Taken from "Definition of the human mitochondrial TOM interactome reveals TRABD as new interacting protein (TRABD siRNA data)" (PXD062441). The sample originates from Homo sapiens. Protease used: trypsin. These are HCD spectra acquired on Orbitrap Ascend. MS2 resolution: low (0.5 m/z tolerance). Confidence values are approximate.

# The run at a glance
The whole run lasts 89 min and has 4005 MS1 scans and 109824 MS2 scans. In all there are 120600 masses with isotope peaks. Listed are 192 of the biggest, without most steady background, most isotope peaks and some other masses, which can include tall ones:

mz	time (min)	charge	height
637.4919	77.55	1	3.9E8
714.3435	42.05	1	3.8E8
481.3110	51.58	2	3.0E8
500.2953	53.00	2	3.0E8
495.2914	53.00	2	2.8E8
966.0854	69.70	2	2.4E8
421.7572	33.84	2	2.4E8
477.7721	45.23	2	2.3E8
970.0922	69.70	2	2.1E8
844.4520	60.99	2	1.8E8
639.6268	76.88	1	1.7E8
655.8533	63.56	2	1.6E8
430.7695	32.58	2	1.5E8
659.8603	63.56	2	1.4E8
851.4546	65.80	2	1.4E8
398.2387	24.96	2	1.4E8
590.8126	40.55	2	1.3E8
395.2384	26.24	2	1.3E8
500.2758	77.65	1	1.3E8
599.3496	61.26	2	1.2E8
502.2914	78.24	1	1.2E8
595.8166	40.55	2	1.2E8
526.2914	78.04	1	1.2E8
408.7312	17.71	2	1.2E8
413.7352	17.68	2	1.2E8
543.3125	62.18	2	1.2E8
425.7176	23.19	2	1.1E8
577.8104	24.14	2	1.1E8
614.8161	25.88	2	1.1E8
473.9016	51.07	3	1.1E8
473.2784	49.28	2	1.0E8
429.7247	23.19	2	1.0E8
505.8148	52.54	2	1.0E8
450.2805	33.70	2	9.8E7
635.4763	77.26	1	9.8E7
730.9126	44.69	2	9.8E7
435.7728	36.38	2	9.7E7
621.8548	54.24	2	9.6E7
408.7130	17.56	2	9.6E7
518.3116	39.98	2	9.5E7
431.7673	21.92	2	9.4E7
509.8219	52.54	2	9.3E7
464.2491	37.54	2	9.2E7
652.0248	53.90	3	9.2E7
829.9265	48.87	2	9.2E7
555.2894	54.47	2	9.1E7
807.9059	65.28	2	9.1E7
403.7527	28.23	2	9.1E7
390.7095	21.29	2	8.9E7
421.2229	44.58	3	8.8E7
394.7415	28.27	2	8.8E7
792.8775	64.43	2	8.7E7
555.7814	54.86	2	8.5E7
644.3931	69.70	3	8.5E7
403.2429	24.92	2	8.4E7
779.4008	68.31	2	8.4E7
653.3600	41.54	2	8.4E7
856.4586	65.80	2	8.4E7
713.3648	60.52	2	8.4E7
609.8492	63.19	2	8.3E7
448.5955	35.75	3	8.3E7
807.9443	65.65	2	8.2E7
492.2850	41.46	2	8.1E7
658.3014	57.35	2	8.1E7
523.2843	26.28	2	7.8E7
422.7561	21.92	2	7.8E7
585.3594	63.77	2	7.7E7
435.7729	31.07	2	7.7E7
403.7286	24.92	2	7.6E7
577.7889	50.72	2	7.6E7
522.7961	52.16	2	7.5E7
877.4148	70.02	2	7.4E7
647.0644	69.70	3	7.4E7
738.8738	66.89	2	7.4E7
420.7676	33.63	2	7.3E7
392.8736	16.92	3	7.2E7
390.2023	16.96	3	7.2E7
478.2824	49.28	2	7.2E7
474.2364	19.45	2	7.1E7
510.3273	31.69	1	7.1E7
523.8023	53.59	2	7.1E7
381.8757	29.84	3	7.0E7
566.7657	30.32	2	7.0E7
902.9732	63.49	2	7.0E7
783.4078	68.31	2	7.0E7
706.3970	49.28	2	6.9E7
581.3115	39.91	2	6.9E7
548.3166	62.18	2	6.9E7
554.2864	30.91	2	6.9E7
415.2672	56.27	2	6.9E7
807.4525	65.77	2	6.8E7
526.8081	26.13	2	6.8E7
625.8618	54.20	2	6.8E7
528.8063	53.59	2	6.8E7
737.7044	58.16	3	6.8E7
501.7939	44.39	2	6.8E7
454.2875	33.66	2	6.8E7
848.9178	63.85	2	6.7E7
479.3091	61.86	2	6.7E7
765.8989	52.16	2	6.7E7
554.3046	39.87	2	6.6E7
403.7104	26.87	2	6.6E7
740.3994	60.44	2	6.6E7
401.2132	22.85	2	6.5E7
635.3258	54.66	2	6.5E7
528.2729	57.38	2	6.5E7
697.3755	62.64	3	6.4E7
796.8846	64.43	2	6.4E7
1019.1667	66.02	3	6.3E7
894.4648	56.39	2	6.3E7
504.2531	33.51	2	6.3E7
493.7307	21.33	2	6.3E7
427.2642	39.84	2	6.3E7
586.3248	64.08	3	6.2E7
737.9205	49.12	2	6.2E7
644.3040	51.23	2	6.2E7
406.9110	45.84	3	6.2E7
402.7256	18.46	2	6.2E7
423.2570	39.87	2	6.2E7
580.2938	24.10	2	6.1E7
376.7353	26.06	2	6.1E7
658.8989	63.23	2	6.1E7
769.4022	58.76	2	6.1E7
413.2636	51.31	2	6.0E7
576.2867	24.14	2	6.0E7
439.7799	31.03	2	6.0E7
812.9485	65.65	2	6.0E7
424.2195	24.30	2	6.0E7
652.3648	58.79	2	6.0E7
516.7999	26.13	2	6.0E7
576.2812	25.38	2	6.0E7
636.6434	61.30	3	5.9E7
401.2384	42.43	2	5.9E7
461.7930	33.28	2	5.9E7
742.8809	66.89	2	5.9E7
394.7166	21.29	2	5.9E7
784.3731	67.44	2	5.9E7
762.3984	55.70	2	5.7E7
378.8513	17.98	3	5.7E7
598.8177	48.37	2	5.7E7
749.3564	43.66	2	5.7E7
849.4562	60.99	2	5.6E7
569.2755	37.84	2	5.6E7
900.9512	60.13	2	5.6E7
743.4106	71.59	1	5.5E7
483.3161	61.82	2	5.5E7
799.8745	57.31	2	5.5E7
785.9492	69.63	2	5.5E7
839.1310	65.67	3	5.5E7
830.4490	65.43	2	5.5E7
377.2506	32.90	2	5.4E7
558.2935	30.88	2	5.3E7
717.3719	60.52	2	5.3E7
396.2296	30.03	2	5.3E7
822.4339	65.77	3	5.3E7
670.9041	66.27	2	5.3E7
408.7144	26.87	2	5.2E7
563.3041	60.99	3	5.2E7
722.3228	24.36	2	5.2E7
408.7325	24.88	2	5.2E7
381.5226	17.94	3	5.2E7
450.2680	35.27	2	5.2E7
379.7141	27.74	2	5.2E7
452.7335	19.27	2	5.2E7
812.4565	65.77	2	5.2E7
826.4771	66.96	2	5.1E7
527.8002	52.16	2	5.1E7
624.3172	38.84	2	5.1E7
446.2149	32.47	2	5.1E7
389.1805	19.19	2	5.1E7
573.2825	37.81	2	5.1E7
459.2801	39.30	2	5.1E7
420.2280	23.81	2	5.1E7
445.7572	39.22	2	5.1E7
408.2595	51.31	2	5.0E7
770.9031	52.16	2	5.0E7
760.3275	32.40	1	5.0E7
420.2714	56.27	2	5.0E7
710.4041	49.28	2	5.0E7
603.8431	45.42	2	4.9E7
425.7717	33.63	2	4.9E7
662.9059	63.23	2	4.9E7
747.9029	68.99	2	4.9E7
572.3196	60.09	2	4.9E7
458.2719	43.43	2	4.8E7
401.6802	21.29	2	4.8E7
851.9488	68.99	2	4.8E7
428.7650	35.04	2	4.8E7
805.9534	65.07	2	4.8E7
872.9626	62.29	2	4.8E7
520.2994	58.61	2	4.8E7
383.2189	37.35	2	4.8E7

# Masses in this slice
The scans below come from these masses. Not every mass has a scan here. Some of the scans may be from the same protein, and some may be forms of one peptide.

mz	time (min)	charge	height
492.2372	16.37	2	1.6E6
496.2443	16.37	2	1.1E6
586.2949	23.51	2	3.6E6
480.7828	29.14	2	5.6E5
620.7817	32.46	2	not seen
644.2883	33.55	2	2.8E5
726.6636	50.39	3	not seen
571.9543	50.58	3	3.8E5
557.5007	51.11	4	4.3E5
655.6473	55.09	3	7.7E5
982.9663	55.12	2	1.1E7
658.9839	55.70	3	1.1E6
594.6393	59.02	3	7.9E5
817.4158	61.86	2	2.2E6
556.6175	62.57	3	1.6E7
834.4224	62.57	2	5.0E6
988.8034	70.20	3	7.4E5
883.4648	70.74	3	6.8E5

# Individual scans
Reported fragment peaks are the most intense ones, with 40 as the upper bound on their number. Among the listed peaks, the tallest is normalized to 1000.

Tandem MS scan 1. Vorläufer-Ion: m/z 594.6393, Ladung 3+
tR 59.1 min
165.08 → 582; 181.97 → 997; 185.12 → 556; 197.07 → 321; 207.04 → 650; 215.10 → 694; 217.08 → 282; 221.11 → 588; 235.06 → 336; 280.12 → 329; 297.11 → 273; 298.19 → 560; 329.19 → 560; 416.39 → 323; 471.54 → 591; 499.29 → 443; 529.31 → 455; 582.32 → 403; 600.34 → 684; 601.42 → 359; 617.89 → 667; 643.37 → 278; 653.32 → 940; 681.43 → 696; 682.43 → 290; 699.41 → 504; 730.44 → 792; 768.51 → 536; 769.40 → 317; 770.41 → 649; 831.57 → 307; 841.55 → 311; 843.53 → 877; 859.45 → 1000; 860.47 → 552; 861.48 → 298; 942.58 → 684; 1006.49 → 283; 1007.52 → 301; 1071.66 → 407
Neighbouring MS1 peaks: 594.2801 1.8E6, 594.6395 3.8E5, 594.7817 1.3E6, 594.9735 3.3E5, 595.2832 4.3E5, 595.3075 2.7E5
Shortlist:
  EISFAYEVLSNPEKR (near certain, 99%)
Peak identities: 217.08 y3 2+ +EKR | 529.31 y4 +P | 643.37 y5 +N | 730.44 y6 +S | 843.53 y7 +L | 942.58 y8 +V | 1071.66 y9 +E | 617.89 y10 2+ +Y | 653.32 y11 2+ +A | 770.41 y13 2+ +SF | 215.10 a2

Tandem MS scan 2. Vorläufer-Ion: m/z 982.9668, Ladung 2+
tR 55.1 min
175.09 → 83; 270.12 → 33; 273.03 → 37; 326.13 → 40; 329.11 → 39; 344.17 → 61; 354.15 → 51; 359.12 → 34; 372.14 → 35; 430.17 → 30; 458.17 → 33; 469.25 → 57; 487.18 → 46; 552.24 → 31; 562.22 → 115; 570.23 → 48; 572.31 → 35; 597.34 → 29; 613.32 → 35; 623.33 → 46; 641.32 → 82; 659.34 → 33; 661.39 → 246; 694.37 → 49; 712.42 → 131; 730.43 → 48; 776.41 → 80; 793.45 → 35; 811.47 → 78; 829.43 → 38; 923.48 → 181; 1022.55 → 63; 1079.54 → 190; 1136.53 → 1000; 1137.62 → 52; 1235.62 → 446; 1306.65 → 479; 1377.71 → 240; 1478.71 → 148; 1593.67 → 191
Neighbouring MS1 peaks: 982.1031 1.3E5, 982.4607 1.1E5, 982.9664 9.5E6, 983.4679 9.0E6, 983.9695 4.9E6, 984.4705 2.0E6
Shortlist:
  GTGGVDTAAVGGVFDVSNADR (near certain, 99%)
Peak identities: 175.09 y1 +R | 562.22 y5 | 661.39 y6 +V | 776.41 y7 +D | 923.48 y8 +F | 1022.55 y9 +V | 1079.54 y10 +G | 1136.53 y11 +G | 1235.62 y12 +V | 1306.65 y13 +A | 1377.71 y14 +A | 1478.71 y15 +T | 1593.67 y16 +D | 372.14 b5 | 487.18 b6 +D | 659.34 b8 +TA | 730.43 b9 +A | 829.43 b10 +V | 458.17 y4-NH3 | 354.15 b5-H2O | 469.25 b6-H2O | 570.23 b7-H2O | 641.32 b8-H2O | 712.42 b9-H2O | 811.47 b10-H2O | 1137.62 y11 iso1

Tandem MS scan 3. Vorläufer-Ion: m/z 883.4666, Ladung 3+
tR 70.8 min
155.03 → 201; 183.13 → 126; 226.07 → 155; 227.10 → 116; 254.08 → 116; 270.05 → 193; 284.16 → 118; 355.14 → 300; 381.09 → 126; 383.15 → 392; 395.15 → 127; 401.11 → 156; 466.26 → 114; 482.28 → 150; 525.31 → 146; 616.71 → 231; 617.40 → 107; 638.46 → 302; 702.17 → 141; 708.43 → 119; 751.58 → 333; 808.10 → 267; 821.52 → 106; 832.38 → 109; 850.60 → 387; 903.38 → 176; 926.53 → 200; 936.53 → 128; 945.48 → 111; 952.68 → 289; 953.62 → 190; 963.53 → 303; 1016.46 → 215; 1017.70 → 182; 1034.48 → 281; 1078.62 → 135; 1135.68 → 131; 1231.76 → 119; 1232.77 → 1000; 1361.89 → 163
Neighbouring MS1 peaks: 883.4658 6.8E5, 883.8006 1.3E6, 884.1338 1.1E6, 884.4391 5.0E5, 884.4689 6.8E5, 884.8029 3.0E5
Shortlist:
  ITFTGEADQAPGVEPGDIVLLLQEK[Label:13C(6)15N(2)] (near certain, 99%)
Peak identities: 155.03 y1 +K[Label:13C(6)15N(2)] | 284.16 y2 +E | 525.31 y4 +LQ | 638.46 y5 +L | 751.58 y6 +L | 850.60 y7 +V | 1078.62 y9 +DI | 1135.68 y10 +G | 1232.77 y11 +P | 1361.89 y12 +E | 808.10 y15 2+ +PGV | 963.53 b9 | 1034.48 b10 +A | 395.15 y3-NH3 | 945.48 b9-H2O | 1016.46 b10-H2O | 482.28 b9 2+ or y8 2+

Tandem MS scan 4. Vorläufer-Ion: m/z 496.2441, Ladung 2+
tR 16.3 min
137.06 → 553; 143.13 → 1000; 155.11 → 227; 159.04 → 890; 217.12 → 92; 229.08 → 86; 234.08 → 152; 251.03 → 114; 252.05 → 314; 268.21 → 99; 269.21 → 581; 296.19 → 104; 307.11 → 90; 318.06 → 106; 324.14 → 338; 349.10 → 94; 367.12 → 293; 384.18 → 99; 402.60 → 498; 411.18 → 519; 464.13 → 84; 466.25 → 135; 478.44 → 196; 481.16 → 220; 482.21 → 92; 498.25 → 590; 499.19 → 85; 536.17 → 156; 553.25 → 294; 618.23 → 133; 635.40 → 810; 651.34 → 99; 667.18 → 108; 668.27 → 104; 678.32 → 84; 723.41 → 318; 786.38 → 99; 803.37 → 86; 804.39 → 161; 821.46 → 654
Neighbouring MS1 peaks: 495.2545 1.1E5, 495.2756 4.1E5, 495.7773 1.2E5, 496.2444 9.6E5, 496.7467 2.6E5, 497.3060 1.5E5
Shortlist:
  GIWHNDNK[Label:13C(6)15N(2)] (near certain, 99%)
Peak identities: 155.11 y1 +K[Label:13C(6)15N(2)] | 269.21 y2 +N | 384.18 y3 +D | 498.25 y4 +N | 635.40 y5 +H | 821.46 y6 +W | 411.18 y6 2+ | 723.41 b6 | 804.39 y6-NH3 | 143.13 a2 | 159.04 Imm-W | 499.19 y4 iso1

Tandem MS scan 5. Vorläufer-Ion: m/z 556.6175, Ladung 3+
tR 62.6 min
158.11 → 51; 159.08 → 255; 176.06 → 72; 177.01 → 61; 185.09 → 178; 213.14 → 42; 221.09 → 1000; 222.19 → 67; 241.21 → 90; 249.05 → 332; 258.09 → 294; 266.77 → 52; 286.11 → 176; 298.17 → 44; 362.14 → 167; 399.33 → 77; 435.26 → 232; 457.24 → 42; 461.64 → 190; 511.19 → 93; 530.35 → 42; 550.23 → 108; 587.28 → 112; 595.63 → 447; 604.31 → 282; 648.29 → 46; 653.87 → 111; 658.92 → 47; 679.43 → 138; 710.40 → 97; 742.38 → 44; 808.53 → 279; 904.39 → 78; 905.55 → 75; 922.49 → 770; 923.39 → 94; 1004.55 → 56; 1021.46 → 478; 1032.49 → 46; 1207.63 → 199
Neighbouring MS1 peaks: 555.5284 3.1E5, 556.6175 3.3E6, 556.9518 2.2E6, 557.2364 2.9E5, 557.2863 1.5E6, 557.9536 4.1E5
Shortlist:
  TFLVWVNEEDHLR[Label:13C(6)15N(4)] (near certain, 99%)
Peak identities: 185.09 y1 +R[Label:13C(6)15N(4)] | 298.17 y2 +L | 435.26 y3 +H | 550.23 y4 +D | 679.43 y5 +E | 808.53 y6 +E | 922.49 y7 +N | 461.64 y7 2+ | 1021.46 y8 +V | 511.19 y8 2+ | 1207.63 y9 +W | 604.31 y9 2+ | 653.87 y10 2+ +V | 710.40 y11 2+ +L | 249.05 b2 +TF | 362.14 b3 +L | 742.38 b12 2+ | 904.39 y7-H2O | 1004.55 y8-NH3 | 221.09 a2 | 595.63 y9-H2O 2+ or y9-NH3 2+ | 159.08 Imm-W | 923.39 y7 iso1

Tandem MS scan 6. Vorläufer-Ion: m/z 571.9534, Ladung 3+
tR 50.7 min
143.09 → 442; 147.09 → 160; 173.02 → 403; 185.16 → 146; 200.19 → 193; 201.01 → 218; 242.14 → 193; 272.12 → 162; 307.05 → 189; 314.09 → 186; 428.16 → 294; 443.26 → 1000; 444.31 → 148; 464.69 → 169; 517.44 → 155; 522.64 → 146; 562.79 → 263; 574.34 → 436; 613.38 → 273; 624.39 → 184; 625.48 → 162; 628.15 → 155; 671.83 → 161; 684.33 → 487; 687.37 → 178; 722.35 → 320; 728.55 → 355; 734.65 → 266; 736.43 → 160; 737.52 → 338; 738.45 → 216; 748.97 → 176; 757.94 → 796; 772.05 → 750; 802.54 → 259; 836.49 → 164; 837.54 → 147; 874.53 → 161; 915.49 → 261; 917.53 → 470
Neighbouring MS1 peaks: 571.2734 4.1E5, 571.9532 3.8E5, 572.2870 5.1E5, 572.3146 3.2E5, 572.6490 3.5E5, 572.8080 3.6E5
Shortlist:
  [Carbamidomethyl]-LEQGQAIDDLMPAQK (likely, 70%)
Peak identities: 147.09 y1 +K | 443.26 y4 +PAQ | 574.34 y5 +M | 687.37 y6 +L | 802.54 y7 +D | 917.53 y8 +D | 428.16 b3 +[Carbamidomethyl]-LEQ | 613.38 b5 +GQ | 684.33 b6 +A | 143.09 a1 | 272.12 a2 | 444.31 y4 iso1

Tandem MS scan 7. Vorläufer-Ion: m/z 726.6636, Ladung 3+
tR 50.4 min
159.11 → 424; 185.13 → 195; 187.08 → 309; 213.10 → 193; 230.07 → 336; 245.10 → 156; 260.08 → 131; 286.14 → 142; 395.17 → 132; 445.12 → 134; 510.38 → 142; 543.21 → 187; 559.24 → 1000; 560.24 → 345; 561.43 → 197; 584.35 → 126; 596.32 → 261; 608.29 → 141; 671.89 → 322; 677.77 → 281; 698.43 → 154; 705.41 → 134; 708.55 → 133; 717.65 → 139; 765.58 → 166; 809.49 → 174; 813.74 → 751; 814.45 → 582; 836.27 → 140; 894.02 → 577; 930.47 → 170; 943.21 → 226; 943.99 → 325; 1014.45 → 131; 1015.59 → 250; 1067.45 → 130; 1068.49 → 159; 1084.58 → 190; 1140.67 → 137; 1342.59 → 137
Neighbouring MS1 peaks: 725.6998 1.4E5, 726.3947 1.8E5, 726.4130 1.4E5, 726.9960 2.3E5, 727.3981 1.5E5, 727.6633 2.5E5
Shortlist:
  FPAEDEFPDLSAHNNHMAK[Label:13C(6)15N(2)] (likely, 80%)
Peak identities: 608.29 y5 | 930.47 y8 +AHN | 1342.59 y12 | 671.89 y12 2+ | 677.77 y18 3+ | 245.10 b2 +FP | 445.12 b4 +AE | 836.27 b7 +DEF | 705.41 y6-NH3

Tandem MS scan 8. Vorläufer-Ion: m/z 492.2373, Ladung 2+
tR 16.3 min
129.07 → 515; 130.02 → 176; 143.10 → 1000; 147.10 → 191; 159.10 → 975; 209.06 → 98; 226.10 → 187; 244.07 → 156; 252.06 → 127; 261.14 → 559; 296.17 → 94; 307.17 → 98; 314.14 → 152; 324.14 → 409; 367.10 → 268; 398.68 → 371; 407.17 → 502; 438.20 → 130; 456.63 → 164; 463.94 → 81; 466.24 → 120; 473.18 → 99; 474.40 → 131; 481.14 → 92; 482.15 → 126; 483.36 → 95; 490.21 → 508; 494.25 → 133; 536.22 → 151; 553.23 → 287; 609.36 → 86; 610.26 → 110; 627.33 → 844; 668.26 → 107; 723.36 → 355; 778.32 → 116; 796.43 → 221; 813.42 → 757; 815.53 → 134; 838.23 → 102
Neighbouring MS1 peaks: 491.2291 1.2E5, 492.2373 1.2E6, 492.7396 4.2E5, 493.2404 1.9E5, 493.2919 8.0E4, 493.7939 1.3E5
Compared with scan 4, this peptide measures about 8.01 Da lighter. The peaks in common include scan 4's b6. Moved by the same mass: scan 4's y1 to 147.10, y2 to 261.14, y4 to 490.21, y5 to 627.33, y6 to 813.42.
Shortlist:
  GIWHNDNK (near certain, 99%)
Peak identities: 147.10 y1 +K | 261.14 y2 +N | 490.21 y4 +ND | 627.33 y5 +H | 314.14 y5 2+ | 813.42 y6 +W | 407.17 y6 2+ | 463.94 y7 2+ +I | 494.25 b4 | 723.36 b6 +ND | 129.07 y1-H2O | 473.18 y4-NH3 | 610.26 y5-NH3 | 143.10 a2 | 466.24 a4 | 159.10 Imm-W

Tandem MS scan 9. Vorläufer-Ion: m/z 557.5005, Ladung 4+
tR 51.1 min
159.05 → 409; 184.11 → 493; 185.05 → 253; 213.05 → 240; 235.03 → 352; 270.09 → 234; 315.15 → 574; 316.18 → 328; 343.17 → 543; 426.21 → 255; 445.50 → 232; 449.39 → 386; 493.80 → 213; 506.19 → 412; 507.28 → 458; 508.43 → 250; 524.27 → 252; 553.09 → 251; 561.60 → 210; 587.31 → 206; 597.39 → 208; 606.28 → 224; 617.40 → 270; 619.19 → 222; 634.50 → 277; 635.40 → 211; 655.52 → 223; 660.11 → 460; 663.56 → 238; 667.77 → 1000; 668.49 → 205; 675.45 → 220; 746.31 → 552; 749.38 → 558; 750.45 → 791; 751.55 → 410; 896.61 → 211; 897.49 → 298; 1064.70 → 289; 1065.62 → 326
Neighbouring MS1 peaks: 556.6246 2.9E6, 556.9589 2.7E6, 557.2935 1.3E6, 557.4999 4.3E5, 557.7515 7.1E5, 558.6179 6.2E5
Shortlist:
  [Carbamidomethyl]-FPAEDEFPDLSAHNNHMAK (long shot, 25%)
  FPAED[Carbamidomethyl]EFPDLSAHNNHMAK (long shot, 5%)
Peak identities (first sequence): 426.21 y7 2+ | 561.60 y10 2+ +LSA | 667.77 y12 2+ +PD | 617.40 b5 | 746.31 b6 +E | 619.19 y11 2+ or y16 3+

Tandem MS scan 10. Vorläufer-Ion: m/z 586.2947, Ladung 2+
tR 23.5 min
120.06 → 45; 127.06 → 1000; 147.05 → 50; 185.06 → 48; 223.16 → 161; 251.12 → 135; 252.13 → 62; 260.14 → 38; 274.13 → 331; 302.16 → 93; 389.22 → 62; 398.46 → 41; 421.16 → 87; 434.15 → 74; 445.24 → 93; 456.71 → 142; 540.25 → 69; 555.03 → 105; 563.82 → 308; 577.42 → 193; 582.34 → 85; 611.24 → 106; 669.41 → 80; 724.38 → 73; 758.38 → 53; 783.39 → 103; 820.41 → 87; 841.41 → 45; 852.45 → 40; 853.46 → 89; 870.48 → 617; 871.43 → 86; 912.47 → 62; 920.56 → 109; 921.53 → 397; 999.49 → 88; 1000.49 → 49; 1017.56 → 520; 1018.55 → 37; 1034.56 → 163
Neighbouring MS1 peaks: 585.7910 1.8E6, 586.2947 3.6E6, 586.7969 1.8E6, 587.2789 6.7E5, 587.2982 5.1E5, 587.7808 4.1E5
Shortlist:
  [Carbamidomethyl]-PFSNSHNALK (toss-up, 60%)
Peak identities: 147.05 y1 +K | 260.14 y2 +L | 445.24 y4 +NA | 582.34 y5 +H | 669.41 y6 +S | 783.39 y7 +N | 870.48 y8 +S | 1017.56 y9 +F | 302.16 b2 +[Carbamidomethyl]-PF | 389.22 b3 +S | 841.41 b7 | 421.16 b7 2+ | 912.47 b8 +A | 456.71 b8 2+ | 852.45 y8-H2O | 853.46 y8-NH3 | 999.49 y9-H2O | 127.06 a1 | 274.13 a2 | 577.42 p-H2O 2+ | 120.06 Imm-F | 871.43 y8 iso1 | 1018.55 y9 iso1

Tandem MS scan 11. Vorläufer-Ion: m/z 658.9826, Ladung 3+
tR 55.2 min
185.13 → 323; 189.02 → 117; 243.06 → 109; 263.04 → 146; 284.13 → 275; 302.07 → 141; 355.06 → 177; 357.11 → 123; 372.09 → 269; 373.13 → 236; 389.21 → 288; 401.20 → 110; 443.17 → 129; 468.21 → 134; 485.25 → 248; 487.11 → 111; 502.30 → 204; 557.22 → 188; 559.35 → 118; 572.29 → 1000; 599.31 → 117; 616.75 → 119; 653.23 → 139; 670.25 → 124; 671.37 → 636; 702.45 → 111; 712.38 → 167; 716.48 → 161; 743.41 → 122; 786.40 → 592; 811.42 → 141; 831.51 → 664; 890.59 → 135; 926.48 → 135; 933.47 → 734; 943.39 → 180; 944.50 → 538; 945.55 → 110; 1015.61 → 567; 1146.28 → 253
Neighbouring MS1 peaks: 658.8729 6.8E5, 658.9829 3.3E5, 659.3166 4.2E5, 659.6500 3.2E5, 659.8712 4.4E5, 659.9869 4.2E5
Compared with scan 2, this peptide measures about 10.01 Da heavier. Shared peaks include that scan's b5 and b6. Shifted by that mass: scan 2's y1 to 185.13, y5 to 572.29, y6 to 671.37, y7 to 786.40, y8 to 933.47.
Shortlist:
  GTGGVDTAAVGGVFDVSNADR[Label:13C(6)15N(4)] (near certain, 99%)
Peak identities: 185.13 y1 +R[Label:13C(6)15N(4)] | 485.25 y4 +NAD | 243.06 y4 2+ | 572.29 y5 +S | 671.37 y6 +V | 786.40 y7 +D | 933.47 y8 +F | 372.09 b5 | 487.11 b6 +D | 943.39 b12 | 702.45 b16 2+ | 468.21 y4-NH3 | 712.38 b9-H2O | 811.42 b10-H2O

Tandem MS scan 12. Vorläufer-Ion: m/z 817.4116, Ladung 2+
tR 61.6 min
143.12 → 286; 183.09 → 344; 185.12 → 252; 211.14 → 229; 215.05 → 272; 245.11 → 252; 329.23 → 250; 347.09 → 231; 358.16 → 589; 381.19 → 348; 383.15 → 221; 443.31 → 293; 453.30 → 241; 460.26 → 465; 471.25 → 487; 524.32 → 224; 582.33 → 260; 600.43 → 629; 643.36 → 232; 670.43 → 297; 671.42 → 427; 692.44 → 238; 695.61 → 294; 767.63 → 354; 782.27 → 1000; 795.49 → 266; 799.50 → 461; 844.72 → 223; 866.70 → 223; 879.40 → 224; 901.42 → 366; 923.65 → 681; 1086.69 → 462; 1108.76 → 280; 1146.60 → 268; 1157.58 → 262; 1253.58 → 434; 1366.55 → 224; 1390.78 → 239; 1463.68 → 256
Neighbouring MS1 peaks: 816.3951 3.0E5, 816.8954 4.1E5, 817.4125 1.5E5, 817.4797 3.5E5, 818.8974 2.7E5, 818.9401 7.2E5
Against scan 1, this peptide measures about 148.09 Da lighter. Shifted by that mass: scan 1's y4 to 381.19 (y3 here), y6 to 582.33 (y5 here), y7 to 695.61 (y6 here), y9 to 923.65 (y8 here).
Shortlist:
  EISFAYEVLSNPEK[Label:13C(6)15N(2)] (likely, 70%)
Peak identities: 381.19 y3 +PEK[Label:13C(6)15N(2)] | 582.33 y5 +SN | 695.61 y6 +L | 923.65 y8 +EV | 1086.69 y9 +Y | 1157.58 y10 +A | 1253.58 b11 | 453.30 y8-H2O 2+ | 215.05 a2

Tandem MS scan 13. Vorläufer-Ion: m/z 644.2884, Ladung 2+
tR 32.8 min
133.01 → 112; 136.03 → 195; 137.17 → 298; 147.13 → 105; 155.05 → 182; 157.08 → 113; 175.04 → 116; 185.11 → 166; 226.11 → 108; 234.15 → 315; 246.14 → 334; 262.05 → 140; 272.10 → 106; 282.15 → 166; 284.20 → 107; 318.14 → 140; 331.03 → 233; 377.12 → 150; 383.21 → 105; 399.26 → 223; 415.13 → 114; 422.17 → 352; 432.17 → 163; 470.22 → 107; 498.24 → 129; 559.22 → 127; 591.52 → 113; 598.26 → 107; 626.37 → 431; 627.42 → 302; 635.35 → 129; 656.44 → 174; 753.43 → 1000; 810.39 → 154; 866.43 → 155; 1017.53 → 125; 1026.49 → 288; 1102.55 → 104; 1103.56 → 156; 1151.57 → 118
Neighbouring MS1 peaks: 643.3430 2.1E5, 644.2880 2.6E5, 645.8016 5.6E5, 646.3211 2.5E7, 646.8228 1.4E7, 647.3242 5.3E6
Shortlist:
  [Carbamidomethyl]-GFC[Carbamidomethyl]LPPHC[Carbamidomethyl]SR (likely, 70%)
Peak identities: 175.04 y1 +R | 559.22 y4 +HC[Carbamidomethyl]S | 656.44 y5 +P | 753.43 y6 +P | 377.12 y6 2+ | 157.08 y1-H2O | 234.15 a2 | 262.05 b2 or y2 | 422.17 y3 or b3 | 866.43 y7 or b7 | 1026.49 y8 or b8 | 635.35 p-H2O 2+

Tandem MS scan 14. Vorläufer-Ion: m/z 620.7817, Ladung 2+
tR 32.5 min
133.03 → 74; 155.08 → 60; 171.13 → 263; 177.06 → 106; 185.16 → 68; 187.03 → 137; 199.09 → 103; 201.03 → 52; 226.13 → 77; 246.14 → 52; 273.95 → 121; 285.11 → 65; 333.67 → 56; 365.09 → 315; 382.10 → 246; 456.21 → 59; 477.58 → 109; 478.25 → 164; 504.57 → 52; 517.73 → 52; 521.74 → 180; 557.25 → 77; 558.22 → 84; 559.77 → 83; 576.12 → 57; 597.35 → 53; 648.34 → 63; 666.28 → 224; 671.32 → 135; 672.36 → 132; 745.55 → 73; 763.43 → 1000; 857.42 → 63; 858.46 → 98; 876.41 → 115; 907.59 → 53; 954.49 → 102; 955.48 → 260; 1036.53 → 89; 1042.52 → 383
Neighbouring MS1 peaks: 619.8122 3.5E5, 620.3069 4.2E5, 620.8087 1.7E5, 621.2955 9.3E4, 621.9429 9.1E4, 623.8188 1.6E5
Shortlist:
  GFC[Carbamidomethyl]LPPHC[Carbamidomethyl]SR[Label:13C(6)15N(4)] (near certain, 99%)
Peak identities: 185.16 y1 +R[Label:13C(6)15N(4)] | 666.28 y5 | 333.67 y5 2+ | 763.43 y6 +P | 382.10 y6 2+ | 876.41 y7 +L | 1036.53 y8 +C[Carbamidomethyl] | 365.09 b3 +GFC[Carbamidomethyl] | 478.25 b4 +L | 672.36 b6 +PP | 648.34 y5-H2O | 858.46 y7-H2O | 187.03 b2-H2O | 557.25 b5-H2O | 177.06 a2

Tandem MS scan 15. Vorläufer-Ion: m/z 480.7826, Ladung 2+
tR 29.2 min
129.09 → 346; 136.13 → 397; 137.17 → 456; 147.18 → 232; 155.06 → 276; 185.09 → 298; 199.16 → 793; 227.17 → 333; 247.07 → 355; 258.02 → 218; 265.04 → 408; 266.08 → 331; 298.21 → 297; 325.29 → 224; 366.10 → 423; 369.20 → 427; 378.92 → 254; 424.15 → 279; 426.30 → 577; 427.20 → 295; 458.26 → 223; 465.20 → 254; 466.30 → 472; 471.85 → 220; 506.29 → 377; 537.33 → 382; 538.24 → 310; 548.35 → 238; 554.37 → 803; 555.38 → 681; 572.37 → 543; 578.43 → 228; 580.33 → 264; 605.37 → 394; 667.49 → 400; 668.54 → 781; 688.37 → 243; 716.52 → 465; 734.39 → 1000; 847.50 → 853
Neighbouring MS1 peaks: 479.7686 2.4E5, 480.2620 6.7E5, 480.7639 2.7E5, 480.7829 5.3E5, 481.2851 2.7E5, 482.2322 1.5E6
Shortlist:
  ILEVHVDK[Label:13C(6)15N(2)] (near certain, 99%)
Peak identities: 155.06 y1 +K[Label:13C(6)15N(2)] | 369.20 y3 +VD | 506.29 y4 +H | 605.37 y5 +V | 734.39 y6 +E | 847.50 y7 +L | 424.15 y7 2+ | 227.17 b2 +IL | 137.17 y1-H2O | 199.16 a2 | 471.85 p-H2O 2+

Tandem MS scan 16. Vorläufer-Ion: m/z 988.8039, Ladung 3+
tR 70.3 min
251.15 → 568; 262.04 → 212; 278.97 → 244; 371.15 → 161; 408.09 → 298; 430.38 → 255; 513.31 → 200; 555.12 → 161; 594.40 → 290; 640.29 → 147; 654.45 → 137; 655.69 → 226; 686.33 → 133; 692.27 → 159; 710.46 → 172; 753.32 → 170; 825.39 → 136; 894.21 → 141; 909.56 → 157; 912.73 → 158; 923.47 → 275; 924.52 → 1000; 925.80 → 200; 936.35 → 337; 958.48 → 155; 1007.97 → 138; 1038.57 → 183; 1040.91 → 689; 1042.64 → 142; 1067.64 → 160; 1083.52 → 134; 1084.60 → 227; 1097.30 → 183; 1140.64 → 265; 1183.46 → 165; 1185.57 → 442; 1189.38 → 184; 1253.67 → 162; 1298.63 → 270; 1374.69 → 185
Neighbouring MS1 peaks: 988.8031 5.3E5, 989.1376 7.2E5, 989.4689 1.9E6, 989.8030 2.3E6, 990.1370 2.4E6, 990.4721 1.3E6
Shortlist:
  DYEFMWNPHLGYILTC[Carbamidomethyl]PSNLGTGLR[Label:13C(6)15N(4)] (very likely, 90%)
Peak identities: 513.31 y5 | 924.52 y9 | 1084.60 y10 +C[Carbamidomethyl] | 1185.57 y11 +T | 1298.63 y12 +L | 278.97 b2 +DY | 408.09 b3 +E | 555.12 b4 +F | 686.33 b5 +M | 1083.52 b8 +WNP | 251.15 a2

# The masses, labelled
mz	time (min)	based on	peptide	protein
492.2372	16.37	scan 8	GIWHNDNK	CKB (or a close relative)
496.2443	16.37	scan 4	GIWHNDNK[Label:13C(6)15N(2)]	CKB (or a close relative)
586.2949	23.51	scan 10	[Carbamidomethyl]-PFSNSHNALK (uncertain)	CKB, if the peptide is right
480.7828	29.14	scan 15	ILEVHVDK[Label:13C(6)15N(2)]	DNAJA2
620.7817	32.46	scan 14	GFC[Carbamidomethyl]LPPHC[Carbamidomethyl]SR[Label:13C(6)15N(4)]	CKB
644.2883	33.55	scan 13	[Carbamidomethyl]-GFC[Carbamidomethyl]LPPHC[Carbamidomethyl]SR (uncertain)	CKB, if the peptide is right
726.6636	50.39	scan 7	FPAEDEFPDLSAHNNHMAK[Label:13C(6)15N(2)] (uncertain)	CKB, if the peptide is right
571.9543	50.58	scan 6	[Carbamidomethyl]-LEQGQAIDDLMPAQK (uncertain)	CKB, if the peptide is right
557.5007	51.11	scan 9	[Carbamidomethyl]-FPAEDEFPDLSAHNNHMAK (only a guess)	CKB, if the peptide is right
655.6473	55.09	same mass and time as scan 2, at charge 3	GTGGVDTAAVGGVFDVSNADR	CKB
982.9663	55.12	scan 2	GTGGVDTAAVGGVFDVSNADR	CKB
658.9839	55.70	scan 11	GTGGVDTAAVGGVFDVSNADR[Label:13C(6)15N(4)]	CKB
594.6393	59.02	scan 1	EISFAYEVLSNPEKR	DNAJA2
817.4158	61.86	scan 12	EISFAYEVLSNPEK[Label:13C(6)15N(2)] (uncertain)	DNAJA2, if the peptide is right
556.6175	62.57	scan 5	TFLVWVNEEDHLR[Label:13C(6)15N(4)]	CKB
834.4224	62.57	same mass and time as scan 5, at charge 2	TFLVWVNEEDHLR[Label:13C(6)15N(4)]	CKB
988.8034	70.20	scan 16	DYEFMWNPHLGYILTC[Carbamidomethyl]PSNLGTGLR[Label:13C(6)15N(4)]	CKB
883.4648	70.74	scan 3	ITFTGEADQAPGVEPGDIVLLLQEK[Label:13C(6)15N(2)]	DNAJA2

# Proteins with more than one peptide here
- Scans 1, 3 and 15: 3 peptides of DnaJ homolog subfamily A member 2 (DNAJA2, O60884). These scans cover residues 49-63, 216-223 and 231-255 of its 412 residues. Scan 12 may belong here too.
- Scans 2, 4, 5, 8, 11, 14 and 16: 5 peptides of Creatine kinase B-type (CKB, P12277). These scans cover residues 139-148, 216-236, 268-292 and 321-341 of its 381 residues. 1 of the peptides could also come from a close relative. Scans 6, 7, 9, 10 and 13 may belong here too.